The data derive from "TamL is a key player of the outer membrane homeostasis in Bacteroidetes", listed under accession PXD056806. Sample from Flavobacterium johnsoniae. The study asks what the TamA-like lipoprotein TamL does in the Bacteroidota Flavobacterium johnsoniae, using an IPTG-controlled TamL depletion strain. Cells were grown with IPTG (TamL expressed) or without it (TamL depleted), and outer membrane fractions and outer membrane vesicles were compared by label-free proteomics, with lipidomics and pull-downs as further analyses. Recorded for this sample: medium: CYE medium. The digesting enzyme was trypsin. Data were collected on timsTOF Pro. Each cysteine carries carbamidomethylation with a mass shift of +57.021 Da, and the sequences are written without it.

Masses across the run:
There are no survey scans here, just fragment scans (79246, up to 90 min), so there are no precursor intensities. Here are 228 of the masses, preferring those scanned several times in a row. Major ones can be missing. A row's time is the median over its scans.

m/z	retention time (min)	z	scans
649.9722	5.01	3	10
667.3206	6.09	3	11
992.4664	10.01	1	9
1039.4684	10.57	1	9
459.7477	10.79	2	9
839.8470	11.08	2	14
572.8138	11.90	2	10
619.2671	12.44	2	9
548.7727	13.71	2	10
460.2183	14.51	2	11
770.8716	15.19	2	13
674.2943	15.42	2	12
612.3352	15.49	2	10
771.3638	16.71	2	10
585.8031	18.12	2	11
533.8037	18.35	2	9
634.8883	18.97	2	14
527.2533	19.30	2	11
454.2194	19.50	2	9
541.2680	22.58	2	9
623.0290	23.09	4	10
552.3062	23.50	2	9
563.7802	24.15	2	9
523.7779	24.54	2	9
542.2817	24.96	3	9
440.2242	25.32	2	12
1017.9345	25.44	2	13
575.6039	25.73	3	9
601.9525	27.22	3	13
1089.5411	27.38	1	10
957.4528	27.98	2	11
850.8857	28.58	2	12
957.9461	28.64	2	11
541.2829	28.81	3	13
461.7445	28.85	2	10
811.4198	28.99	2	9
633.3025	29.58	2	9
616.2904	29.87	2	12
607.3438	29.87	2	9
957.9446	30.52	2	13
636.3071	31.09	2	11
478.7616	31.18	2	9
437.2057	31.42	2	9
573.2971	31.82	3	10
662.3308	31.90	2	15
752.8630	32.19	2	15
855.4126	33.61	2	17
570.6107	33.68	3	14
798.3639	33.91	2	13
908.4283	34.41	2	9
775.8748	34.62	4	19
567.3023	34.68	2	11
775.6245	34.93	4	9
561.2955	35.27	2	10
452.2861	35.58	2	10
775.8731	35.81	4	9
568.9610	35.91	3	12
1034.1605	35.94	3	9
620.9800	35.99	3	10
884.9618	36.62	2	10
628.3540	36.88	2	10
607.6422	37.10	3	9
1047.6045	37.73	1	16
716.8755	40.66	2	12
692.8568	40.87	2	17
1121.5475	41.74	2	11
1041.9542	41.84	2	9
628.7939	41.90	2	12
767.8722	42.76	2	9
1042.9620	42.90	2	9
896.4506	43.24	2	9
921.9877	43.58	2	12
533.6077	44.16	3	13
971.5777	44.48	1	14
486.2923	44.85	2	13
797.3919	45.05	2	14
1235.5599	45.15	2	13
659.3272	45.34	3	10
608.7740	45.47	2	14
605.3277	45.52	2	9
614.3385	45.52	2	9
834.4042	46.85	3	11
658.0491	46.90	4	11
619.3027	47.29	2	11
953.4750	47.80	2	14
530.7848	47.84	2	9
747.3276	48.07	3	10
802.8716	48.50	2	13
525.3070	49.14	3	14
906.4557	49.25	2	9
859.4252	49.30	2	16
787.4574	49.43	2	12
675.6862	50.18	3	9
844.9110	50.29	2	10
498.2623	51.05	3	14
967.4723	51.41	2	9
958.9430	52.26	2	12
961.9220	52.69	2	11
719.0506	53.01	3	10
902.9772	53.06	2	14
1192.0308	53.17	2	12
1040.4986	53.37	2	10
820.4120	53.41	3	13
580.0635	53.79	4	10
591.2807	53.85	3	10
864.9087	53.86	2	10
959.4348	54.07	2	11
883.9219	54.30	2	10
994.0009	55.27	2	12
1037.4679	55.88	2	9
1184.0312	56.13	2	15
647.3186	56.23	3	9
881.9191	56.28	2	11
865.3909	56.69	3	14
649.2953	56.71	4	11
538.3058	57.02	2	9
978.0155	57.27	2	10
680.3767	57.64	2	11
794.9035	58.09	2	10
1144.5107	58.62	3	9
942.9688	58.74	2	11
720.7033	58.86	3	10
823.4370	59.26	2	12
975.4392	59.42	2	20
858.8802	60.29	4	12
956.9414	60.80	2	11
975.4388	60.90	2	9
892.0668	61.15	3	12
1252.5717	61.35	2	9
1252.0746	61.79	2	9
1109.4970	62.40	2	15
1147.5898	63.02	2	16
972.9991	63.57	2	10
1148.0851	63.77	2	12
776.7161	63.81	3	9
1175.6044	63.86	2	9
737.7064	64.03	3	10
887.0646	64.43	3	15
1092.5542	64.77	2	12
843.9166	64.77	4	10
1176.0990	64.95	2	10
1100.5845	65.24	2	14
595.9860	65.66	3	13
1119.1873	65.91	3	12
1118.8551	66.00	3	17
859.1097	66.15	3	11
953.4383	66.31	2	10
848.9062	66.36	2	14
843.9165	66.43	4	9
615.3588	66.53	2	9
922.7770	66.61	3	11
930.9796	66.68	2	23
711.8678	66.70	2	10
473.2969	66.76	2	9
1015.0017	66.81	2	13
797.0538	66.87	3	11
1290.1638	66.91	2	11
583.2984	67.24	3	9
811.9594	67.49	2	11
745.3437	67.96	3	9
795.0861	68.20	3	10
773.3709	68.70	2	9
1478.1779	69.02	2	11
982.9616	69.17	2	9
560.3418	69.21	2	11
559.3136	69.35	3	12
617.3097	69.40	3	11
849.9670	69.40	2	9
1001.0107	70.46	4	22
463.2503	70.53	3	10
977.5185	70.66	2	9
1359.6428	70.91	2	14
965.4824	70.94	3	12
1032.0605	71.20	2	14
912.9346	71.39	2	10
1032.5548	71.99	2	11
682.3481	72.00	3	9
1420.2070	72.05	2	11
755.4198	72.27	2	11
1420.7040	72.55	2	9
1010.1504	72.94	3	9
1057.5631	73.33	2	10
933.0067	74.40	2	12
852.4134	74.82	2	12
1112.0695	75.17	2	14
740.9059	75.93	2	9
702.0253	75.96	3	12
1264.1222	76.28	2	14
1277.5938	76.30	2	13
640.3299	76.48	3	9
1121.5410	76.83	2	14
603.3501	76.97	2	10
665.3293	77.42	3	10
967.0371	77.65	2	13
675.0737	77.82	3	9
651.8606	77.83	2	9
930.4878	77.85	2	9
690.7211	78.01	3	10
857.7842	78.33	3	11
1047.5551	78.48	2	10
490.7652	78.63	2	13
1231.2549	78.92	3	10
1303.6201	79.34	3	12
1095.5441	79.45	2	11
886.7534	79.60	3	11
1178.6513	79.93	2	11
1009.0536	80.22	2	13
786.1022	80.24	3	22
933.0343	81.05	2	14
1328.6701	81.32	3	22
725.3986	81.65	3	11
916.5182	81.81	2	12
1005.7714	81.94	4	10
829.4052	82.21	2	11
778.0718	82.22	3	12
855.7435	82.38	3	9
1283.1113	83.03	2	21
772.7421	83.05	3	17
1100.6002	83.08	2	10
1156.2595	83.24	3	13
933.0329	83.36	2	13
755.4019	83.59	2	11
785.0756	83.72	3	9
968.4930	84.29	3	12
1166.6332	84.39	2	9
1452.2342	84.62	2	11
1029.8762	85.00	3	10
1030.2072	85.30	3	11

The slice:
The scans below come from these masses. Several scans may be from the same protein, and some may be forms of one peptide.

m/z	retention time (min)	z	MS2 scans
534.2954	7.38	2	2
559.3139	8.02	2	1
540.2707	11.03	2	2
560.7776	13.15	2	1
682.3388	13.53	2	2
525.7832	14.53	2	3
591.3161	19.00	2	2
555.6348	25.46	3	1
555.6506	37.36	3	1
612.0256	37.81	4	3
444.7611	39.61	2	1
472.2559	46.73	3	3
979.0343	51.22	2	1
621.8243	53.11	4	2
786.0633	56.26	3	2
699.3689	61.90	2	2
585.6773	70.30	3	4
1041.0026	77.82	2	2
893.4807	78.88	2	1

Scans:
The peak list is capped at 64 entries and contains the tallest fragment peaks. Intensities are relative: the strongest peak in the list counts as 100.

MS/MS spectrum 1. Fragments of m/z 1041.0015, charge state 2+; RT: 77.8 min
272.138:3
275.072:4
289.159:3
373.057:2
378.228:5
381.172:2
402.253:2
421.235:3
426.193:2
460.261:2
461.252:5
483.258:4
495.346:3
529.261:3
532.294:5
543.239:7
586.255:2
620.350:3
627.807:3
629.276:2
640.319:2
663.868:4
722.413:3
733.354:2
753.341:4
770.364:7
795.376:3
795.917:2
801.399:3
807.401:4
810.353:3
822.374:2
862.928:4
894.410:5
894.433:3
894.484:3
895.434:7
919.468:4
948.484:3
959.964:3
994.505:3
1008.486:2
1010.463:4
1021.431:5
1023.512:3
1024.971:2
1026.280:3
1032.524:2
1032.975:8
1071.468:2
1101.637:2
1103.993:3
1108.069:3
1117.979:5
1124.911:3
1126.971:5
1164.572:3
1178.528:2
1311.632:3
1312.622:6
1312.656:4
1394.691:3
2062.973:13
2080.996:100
Labelled peaks: y2 289.159, y3 402.253, y6 807.401, y7 894.433, y10^2+ 627.807, y11 1311.632, y15^2+ 862.928, y16^2+ 919.468, b5 543.239, b7 770.364, y2-17 272.138, y4-17 532.294, b7-17 753.341, b8-17 810.353, b10-17 1071.468, prec 2080.996
Putative peptide: NEIGENLGNFVSEEFLNR, 0.99
Source protein: Uncharacterized membrane-anchored protein YjiN, DUF445 family (SAMN05444388_101142, A0A1M5FWI9)

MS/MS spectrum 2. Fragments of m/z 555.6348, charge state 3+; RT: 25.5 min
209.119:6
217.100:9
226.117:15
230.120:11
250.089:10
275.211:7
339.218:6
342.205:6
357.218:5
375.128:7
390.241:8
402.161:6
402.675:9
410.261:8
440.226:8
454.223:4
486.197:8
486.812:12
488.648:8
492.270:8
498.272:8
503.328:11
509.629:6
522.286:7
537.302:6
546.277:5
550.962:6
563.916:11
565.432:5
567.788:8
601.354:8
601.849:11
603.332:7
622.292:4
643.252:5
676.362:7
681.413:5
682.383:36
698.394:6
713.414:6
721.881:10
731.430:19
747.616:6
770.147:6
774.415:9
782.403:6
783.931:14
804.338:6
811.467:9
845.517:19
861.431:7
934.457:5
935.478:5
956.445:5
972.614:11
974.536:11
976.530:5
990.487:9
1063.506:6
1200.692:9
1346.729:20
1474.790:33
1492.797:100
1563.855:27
Labelled peaks: y2 275.211, y3 390.241, y4 503.328, y6 731.430, y8 972.614, y8^2+ 486.812, y10 1200.692, y11^2+ 682.383, y12 1492.797, y12^3+ 498.272, y13 1563.855, b8 934.457, b9 1063.506, y6-18 713.414, y6-18^2+ 357.218, y11-17 1346.729, y12-18 1474.790, b7-17 804.338, b7-17^2+ 402.675, IEV internal 342.205
Putative peptide: TAEYNNKIEVLDKK, 0.99
Source protein: Ribonuclease Y (rny, A5FNQ7)

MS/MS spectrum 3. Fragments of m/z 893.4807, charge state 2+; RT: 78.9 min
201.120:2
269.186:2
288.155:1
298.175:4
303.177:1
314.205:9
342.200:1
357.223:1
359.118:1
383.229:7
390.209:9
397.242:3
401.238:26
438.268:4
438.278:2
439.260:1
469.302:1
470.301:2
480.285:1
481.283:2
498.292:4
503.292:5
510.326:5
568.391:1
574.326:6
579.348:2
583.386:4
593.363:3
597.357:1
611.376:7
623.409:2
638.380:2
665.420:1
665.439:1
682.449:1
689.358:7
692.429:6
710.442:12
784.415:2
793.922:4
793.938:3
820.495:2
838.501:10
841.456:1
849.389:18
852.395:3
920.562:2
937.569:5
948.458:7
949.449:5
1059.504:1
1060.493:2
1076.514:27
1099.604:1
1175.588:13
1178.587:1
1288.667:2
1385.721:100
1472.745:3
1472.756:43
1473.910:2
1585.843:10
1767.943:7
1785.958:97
Labelled peaks: y3 303.177, y4 390.209, y5 503.292, y6 574.326, y7 689.358, y8 849.389, y9 948.458, y10 1076.514, y11 1175.588, y12 1288.667, y13 1385.721, y14 1472.756, y15 1585.843, b2 201.120, b3 314.205, b4 401.238, b5 498.292, b6 611.376, b7 710.442, b8 838.501, b9 937.569, y15-18^2+ 784.415, y16-17^2+ 841.456, b4-18 383.229, b5-18 480.285, b6-18 593.363, b7-18 692.429, b8-18 820.495, a7 682.449, prec 1785.958, LSP internal 298.175, SPIV internal 397.242, PIVQ internal 438.268
Putative peptide: SLLSPIVQVCDAISGAR, 0.99
Source protein: Ribonuclease Y (rny, A5FNQ7)

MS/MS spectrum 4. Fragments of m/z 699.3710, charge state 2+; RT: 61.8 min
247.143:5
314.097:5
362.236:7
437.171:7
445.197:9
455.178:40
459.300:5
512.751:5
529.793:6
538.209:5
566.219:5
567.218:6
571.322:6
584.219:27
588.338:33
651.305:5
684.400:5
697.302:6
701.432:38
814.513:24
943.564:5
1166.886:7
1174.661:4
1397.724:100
Labelled peaks: y4 459.300, y5 588.338, y6 701.432, y7 814.513, y8 943.564, y9^2+ 529.793, b4 455.178, b5 584.219, b6 697.302, y5-17 571.322, y6-17 684.400, b4-18 437.171, b5-18 566.219, prec 1397.724
Putative peptide: (pyro)-QIDDEIIEVGKR, 0.99
Source protein: Ribonuclease Y (rny, A5FNQ7)

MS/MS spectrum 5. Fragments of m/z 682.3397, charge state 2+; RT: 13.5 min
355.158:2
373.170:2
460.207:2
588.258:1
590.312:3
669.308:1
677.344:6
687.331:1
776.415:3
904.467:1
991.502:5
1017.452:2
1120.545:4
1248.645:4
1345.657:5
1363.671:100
Labelled peaks: y5 590.312, y6 677.344, y7 776.415, y8 904.467, y9 991.502, y10 1120.545, y11 1248.645, b3 373.170, b4 460.207, b5 588.258, b6 687.331, b9 1017.452, b3-18 355.158, b6-18 669.308, prec 1363.671
Putative peptide: DKESQVSNELSK, 0.99
Source protein: Ribonuclease Y (rny, A5FNQ7)

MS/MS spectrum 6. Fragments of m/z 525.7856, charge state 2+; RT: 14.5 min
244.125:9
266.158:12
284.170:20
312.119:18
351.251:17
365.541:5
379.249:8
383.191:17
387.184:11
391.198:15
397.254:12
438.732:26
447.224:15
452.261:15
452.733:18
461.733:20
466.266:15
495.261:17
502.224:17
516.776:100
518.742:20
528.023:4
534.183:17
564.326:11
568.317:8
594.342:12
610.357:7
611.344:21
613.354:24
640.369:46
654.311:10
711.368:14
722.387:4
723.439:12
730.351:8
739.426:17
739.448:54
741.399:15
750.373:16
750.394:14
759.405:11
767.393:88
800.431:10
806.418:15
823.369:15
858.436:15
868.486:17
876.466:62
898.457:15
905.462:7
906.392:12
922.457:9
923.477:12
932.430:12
Labelled peaks: y2 284.170, y3 397.254, y5 640.369, y6 739.448, y7 868.486, b3 312.119, b6 654.311, b7 767.393, b8^2+ 452.733, b7-17 750.373, prec-18^2+ 516.776
Putative peptide: (pyro)-QAEVDKLHK, 0.99
Source protein: Ribonuclease Y (rny, A5FNQ7)

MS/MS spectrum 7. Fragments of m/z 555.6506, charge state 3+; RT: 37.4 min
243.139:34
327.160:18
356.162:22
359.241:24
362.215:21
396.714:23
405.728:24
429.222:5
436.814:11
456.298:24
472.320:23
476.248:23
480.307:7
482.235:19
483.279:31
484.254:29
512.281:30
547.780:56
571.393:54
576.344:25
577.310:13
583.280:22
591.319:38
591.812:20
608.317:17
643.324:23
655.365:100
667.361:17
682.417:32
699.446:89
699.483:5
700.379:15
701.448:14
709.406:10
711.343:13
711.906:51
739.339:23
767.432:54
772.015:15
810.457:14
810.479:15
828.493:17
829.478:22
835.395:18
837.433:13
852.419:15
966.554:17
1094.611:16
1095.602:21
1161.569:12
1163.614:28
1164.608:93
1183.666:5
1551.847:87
Labelled peaks: y3 359.241, y4 472.320, y5 571.393, y6 699.446, y7 828.493, y8^2+ 483.279, y9 1094.611, y10^2+ 591.319, y11^2+ 655.365, y12^2+ 711.906, y13 1551.847, b2 243.139, b6 700.379, b7 837.433, b9^2+ 547.780, y6-17 682.417, y7-18 810.479, y10-18 1163.614, y10-17 1164.608, y13-18^2+ 767.432, KSEH internal 482.235
Putative peptide: IELKSEHEQVILAR, 0.99
Source protein: Ribonuclease Y (rny, A5FNQ7)

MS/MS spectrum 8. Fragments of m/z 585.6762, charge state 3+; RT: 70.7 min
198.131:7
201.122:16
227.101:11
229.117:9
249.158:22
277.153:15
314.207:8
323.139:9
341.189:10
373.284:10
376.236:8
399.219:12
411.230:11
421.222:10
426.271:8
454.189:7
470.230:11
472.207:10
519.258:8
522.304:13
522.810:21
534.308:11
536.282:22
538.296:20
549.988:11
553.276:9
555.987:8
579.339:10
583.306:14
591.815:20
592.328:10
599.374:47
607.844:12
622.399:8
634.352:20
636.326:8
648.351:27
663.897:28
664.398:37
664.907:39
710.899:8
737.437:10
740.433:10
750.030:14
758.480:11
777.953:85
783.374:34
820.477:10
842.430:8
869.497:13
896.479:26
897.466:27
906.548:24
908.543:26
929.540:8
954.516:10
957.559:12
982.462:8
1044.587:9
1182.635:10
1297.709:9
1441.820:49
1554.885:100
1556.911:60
Labelled peaks: y3 373.284, y5 599.374, y8 906.548, y9^2+ 522.304, y12^2+ 663.897, y13 1441.820, y14 1554.885, y14^2+ 777.953, b2 201.122, b3 314.207, b4-18 411.230, y12^2+ isotope 664.398
Putative peptide: TVIDLGIHGLHPELIK, 0.90
Source protein: Ribonuclease Y (rny, A5FNQ7)

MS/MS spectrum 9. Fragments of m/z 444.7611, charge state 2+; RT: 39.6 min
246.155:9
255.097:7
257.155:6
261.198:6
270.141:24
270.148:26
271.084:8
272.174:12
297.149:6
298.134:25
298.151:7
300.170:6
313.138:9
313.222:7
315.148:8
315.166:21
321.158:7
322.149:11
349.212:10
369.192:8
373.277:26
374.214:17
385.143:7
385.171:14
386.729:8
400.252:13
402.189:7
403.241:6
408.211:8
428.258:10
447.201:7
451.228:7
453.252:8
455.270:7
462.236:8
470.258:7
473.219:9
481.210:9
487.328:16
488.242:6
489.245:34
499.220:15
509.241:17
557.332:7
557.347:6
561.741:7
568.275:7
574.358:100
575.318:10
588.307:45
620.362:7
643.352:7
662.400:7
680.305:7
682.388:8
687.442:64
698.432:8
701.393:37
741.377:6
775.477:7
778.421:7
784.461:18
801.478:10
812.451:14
Labelled peaks: y3 373.277, y4 487.328, y5 574.358, y6 687.442, y7 801.478, b3 315.166, y5-17 557.332, y7-17 784.461, b3-17 298.134, b4-17 385.171, b5-17 499.220
Putative peptide: SNISNLIK, 0.99
Source protein: Ribonuclease Y (rny, A5FNQ7)

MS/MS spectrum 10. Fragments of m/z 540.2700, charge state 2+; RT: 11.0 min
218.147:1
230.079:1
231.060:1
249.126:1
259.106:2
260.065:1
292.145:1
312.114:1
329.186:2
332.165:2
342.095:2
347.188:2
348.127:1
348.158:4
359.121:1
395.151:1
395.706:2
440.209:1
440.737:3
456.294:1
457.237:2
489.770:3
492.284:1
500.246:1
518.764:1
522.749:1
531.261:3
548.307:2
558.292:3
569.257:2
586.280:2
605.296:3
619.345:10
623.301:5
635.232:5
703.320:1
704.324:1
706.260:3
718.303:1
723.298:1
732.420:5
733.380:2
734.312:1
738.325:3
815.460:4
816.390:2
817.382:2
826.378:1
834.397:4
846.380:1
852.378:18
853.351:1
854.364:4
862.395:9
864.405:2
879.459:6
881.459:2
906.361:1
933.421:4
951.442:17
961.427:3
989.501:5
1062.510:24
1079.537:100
Labelled peaks: y2 218.147, y3 347.188, y5 623.301, y6 738.325, y7 852.378, y8 951.442, b4 457.237, b5 586.280, b7 862.395, b8 933.421, y3-18 329.186, y5-18 605.296, b4-17 440.209, b5-17 569.257, a7 834.397, prec-18^2+ 531.261, prec 1079.537
Putative peptide: KVNDEFEAK, 0.99
Source protein: Ribonuclease Y (rny, A5FNQ7)

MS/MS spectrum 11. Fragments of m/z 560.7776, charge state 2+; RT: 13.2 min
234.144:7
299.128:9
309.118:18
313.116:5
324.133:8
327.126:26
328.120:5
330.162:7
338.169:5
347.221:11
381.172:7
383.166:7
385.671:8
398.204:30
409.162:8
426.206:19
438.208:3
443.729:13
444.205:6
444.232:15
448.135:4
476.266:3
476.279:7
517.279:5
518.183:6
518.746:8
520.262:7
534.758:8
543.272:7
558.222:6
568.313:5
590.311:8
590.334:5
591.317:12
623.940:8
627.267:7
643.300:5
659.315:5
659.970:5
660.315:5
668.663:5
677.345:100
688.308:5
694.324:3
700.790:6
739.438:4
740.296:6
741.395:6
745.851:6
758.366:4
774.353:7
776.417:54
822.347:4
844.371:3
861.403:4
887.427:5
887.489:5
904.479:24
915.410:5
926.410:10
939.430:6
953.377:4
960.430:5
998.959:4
Against scan 5, this peptide measures about 243.12 Da lighter. Shared peaks include scan 5's y5, y6, y7 and y8. Moved by the same mass: that scan's b6 to 444.205 (b4 here).
Labelled peaks: y2 234.144, y4 476.266, y5 590.311, y6 677.345, y7 776.417, y8 904.479, b4 444.205, b8 887.427, y6-17 660.315, y8-18^2+ 443.729, y8-17^2+ 444.232, b3-18 327.126, b3-17 328.120, b4-18 426.206, b6-18 627.267, ELS internal 330.162
Putative peptide: ESQVSNELSK, 0.99
Source protein: Ribonuclease Y (rny, A5FNQ7)

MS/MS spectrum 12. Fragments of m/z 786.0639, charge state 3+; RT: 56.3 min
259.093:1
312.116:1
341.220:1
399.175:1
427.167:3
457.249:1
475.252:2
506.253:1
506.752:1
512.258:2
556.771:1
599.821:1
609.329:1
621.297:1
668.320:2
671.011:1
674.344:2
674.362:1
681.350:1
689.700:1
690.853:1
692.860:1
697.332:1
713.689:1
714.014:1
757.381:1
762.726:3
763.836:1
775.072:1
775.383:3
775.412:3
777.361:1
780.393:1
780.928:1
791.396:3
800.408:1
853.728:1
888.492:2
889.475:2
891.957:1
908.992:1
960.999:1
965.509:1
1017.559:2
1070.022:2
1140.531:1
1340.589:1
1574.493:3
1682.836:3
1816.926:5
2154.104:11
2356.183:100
Labelled peaks: y4 475.252, y6 674.344, y7 775.383, y8 888.492, y16 1816.926, y17^2+ 965.509, y19 2154.104, b6 668.320, b9^2+ 506.253, b10 1140.531, b12 1340.589, b14^2+ 791.396, b15 1682.836, b19^2+ 1070.022, y4-18 457.249, y7-18 757.381, y11-18^2+ 599.821, prec-17^3+ 780.393, prec 2356.183, b9^2+ isotope 506.752
Putative peptide: AMSHIQETIEEAKLTAQQEAK, 0.99
Source protein: Ribonuclease Y (rny, A5FNQ7)

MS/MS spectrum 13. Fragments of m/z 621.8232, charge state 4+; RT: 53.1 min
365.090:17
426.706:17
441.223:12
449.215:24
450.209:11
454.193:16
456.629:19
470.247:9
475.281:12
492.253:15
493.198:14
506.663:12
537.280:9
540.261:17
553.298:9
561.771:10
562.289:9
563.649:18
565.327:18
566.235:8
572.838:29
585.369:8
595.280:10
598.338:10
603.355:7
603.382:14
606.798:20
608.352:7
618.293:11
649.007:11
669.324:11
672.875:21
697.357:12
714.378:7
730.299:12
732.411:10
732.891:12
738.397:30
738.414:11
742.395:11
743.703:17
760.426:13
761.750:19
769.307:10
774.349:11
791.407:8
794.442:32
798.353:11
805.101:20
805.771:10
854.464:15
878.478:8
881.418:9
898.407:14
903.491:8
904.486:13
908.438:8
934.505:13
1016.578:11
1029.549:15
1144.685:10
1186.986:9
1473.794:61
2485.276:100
Relative to scan 12, the neutral mass is about 128.09 Da heavier. Recurring here: that scan's b14^2+. Moved by the same mass, divided by the ion's charge: scan 12's y4 to 603.355 (y5 here), y7 to 903.491 (y8 here), y8 to 1016.578 (y9 here), y17^2+ to 1029.549 (y18^2+ here).
Labelled peaks: y4 475.281, y5 603.355, y8 903.491, y9 1016.578, y10 1144.685, y10^2+ 572.838, y11^2+ 608.352, y12^2+ 672.875, y13 1473.794, y17^3+ 649.007, y18^2+ 1029.549, b5 540.261, b8 898.407, b14^2+ 791.407, y6-17 714.378, b10-18^2+ 561.771
Putative peptide: AMSHIQETIEEAKLTAQQEAKK, 0.99
Source protein: Ribonuclease Y (rny, A5FNQ7)

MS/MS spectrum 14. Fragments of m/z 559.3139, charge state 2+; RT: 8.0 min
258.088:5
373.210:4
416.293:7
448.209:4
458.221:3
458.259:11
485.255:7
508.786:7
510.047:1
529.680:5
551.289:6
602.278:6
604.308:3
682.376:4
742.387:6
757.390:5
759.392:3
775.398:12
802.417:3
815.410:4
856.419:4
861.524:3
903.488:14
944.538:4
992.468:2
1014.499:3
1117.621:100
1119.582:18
Labelled peaks: y3 416.293, y6 775.398, y7 903.488, y8^2+ 508.786, b4 458.259, b7 815.410, y6-18 757.390, prec 1117.621
Putative peptide: TIKDEDIKR, 0.99
Source protein: Uncharacterized membrane-anchored protein YjiN, DUF445 family (SAMN05444388_101142, A0A1M5FWI9)

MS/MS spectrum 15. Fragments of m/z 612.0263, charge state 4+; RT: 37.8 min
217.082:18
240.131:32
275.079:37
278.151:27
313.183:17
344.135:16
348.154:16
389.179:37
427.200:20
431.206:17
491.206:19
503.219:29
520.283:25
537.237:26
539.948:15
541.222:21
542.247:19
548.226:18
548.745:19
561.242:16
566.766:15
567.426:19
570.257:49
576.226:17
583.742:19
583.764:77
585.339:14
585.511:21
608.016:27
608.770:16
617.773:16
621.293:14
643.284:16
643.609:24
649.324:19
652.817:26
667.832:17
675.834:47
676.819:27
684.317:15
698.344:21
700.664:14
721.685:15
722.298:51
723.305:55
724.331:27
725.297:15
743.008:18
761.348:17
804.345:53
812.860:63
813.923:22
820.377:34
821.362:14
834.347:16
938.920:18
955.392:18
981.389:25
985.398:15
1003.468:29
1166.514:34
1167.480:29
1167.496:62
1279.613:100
Labelled peaks: y2 278.151, y4 520.283, y5 649.324, y10 1166.514, y10^2+ 583.764, y11 1279.613, y11^3+ 427.200, y12^2+ 675.834, y14^2+ 812.860, y14^3+ 542.247, y20^3+ 761.348, b6 722.298, b7 821.362, b8 981.389, b8^2+ 491.206, b9^2+ 548.226, b10^2+ 583.742, b15^3+ 561.242, b19^3+ 723.305, y3-18 389.179, y13-17^2+ 724.331, b5-17 576.226, b7-17 804.345, CN internal 275.079, EIEM internal 503.219
Putative peptide: YGEKDEVCNAIGAHHDEIEMK, 0.99
Source protein: Ribonuclease Y (rny, A5FNQ7)

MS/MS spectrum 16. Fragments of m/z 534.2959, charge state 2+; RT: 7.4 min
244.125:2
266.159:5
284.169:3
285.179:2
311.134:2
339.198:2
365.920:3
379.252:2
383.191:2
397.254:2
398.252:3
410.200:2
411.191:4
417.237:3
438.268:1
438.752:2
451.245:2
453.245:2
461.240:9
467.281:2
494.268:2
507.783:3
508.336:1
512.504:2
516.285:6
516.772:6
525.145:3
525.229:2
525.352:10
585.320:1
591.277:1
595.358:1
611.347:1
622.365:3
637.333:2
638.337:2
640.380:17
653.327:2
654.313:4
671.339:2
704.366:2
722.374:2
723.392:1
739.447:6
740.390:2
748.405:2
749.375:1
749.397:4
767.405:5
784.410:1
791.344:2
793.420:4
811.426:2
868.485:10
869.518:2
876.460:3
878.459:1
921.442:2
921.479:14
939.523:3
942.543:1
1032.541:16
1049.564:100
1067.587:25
Compared with scan 6, this peptide measures about 17.02 Da heavier. The peaks in common include scan 6's y2, y3, y5, y6 and y7. Moved by the same mass, divided by the ion's charge: scan 6's b6 to 671.339, b7 to 784.410, b8^2+ to 461.240.
Labelled peaks: y2 284.169, y3 397.254, y4 525.352, y5 640.380, y6 739.447, y7 868.485, y8 939.523, b6 671.339, b7 784.410, b8 921.479, b8^2+ 461.240, y2-18 266.159, y5-18 622.365, b3-18 311.134, b4-18 410.200, b4-17 411.191, b5-18 525.229, b6-18 653.327, b6-17 654.313, b7-17 767.405, prec 1067.587, DKLH internal 494.268
Putative peptide: QAEVDKLHK, 0.99
Source protein: Ribonuclease Y (rny, A5FNQ7)

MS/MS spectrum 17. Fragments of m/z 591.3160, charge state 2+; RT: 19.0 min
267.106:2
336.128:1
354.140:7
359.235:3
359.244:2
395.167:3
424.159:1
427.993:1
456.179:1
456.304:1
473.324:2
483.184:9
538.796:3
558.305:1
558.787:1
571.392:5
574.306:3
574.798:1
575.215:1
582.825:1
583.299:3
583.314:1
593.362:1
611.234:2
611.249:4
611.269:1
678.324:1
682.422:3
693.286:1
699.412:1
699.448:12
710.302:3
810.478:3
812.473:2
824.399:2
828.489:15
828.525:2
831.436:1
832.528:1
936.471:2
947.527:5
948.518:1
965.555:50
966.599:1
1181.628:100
Relative to scan 7, the neutral mass is about 483.31 Da lighter. Recurring here: scan 7's y3, y5, y6 and y7.
Labelled peaks: y3 359.244, y5 571.392, y6 699.448, y7 828.489, y8 965.555, b3 354.140, b4 483.184, b5 611.249, b6 710.302, b8 936.471, y6-17 682.422, y7-18 810.478, y8-18 947.527, y8-17 948.518, y9-18^2+ 538.796, b3-18 336.128, b6-17 693.286, prec 1181.628, EH internal 267.106, HEQ internal 395.167
Putative peptide: SEHEQVILAR, 0.99
Source protein: Ribonuclease Y (rny, A5FNQ7)

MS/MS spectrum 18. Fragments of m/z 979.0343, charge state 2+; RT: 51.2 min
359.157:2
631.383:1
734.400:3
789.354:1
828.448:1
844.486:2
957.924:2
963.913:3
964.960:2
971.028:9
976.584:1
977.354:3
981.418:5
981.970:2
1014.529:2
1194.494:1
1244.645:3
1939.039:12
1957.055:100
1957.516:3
Labelled peaks: y5 631.383, y11 1244.645, b4 359.157, b8 828.448, y13-18^2+ 734.400, prec 1957.055
Putative peptide: EAASILKDANLEAENIKK, 0.60
Source protein: Ribonuclease Y (rny, A5FNQ7), if the peptide is right

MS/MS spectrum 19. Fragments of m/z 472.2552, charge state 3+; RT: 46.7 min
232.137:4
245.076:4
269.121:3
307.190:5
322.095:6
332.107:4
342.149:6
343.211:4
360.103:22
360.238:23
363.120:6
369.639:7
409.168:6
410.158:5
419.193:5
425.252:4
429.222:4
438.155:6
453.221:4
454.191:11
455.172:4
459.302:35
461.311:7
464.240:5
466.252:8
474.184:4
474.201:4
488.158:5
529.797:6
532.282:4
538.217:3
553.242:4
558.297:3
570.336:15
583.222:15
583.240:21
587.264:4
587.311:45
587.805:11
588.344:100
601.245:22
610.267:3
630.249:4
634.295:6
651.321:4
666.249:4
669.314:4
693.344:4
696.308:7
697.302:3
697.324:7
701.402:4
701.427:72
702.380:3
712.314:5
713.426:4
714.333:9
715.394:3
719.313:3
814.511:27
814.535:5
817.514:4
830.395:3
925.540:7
Against scan 4, the neutral mass is about 17.02 Da heavier. The peaks in common include that scan's y4, y5, y6, y7 and y9^2+. Shifted by that mass: that scan's b5 to 601.245, b6 to 714.333.
Labelled peaks: y3 360.238, y4 459.302, y5 588.344, y6 701.427, y7 814.511, y9^2+ 529.797, y10^2+ 587.311, b5 601.245, b6 714.333, y3-17 343.211, y5-18 570.336, y8-18 925.540, b4-18 454.191, b4-17 455.172, b5-18 583.240, b6-18 696.308, b6-17 697.302, prec-18^3+ 466.252, DE internal 245.076, DDE internal 360.103
Putative peptide: QIDDEIIEVGKR, 0.99
Source protein: Ribonuclease Y (rny, A5FNQ7)

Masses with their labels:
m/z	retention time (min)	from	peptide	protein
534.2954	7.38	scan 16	QAEVDKLHK	rny
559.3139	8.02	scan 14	TIKDEDIKR	Uncharacterized membrane-anchored protein YjiN, DUF445 family (A0A1M5FWI9)
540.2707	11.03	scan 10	KVNDEFEAK	rny
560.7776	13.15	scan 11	ESQVSNELSK	rny
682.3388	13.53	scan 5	DKESQVSNELSK	rny
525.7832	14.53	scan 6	(pyro)-QAEVDKLHK	rny
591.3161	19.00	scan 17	SEHEQVILAR	rny
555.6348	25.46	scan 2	TAEYNNKIEVLDKK	rny
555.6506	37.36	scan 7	IELKSEHEQVILAR	rny
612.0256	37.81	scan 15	YGEKDEVCNAIGAHHDEIEMK	rny
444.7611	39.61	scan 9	SNISNLIK	rny
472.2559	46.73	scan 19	QIDDEIIEVGKR	rny
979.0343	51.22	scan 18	EAASILKDANLEAENIKK (uncertain)	rny, if the peptide is right
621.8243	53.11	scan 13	AMSHIQETIEEAKLTAQQEAKK	rny
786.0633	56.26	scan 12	AMSHIQETIEEAKLTAQQEAK	rny
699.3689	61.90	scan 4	(pyro)-QIDDEIIEVGKR	rny
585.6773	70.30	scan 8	TVIDLGIHGLHPELIK	rny
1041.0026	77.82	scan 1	NEIGENLGNFVSEEFLNR	Uncharacterized membrane-anchored protein YjiN, DUF445 family (A0A1M5FWI9)
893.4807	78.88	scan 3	SLLSPIVQVCDAISGAR	rny

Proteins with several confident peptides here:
- Scans 1 and 14: 2 peptides of Uncharacterized membrane-anchored protein YjiN, DUF445 family (SAMN05444388_101142, A0A1M5FWI9). These scans cover residues 85-102 and 146-154 of its 417 residues.
- Scans 2, 3, 4, 5, 6, 7, 8, 9, 10, 11, 12, 13, 15, 16, 17 and 19: 14 peptides of Ribonuclease Y (rny, A5FNQ7). These scans cover residues 26-33, 66-79, 92-103, 106-137, 170-191, 293-320 and 392-429 of its 519 residues. Scan 18 may belong here too.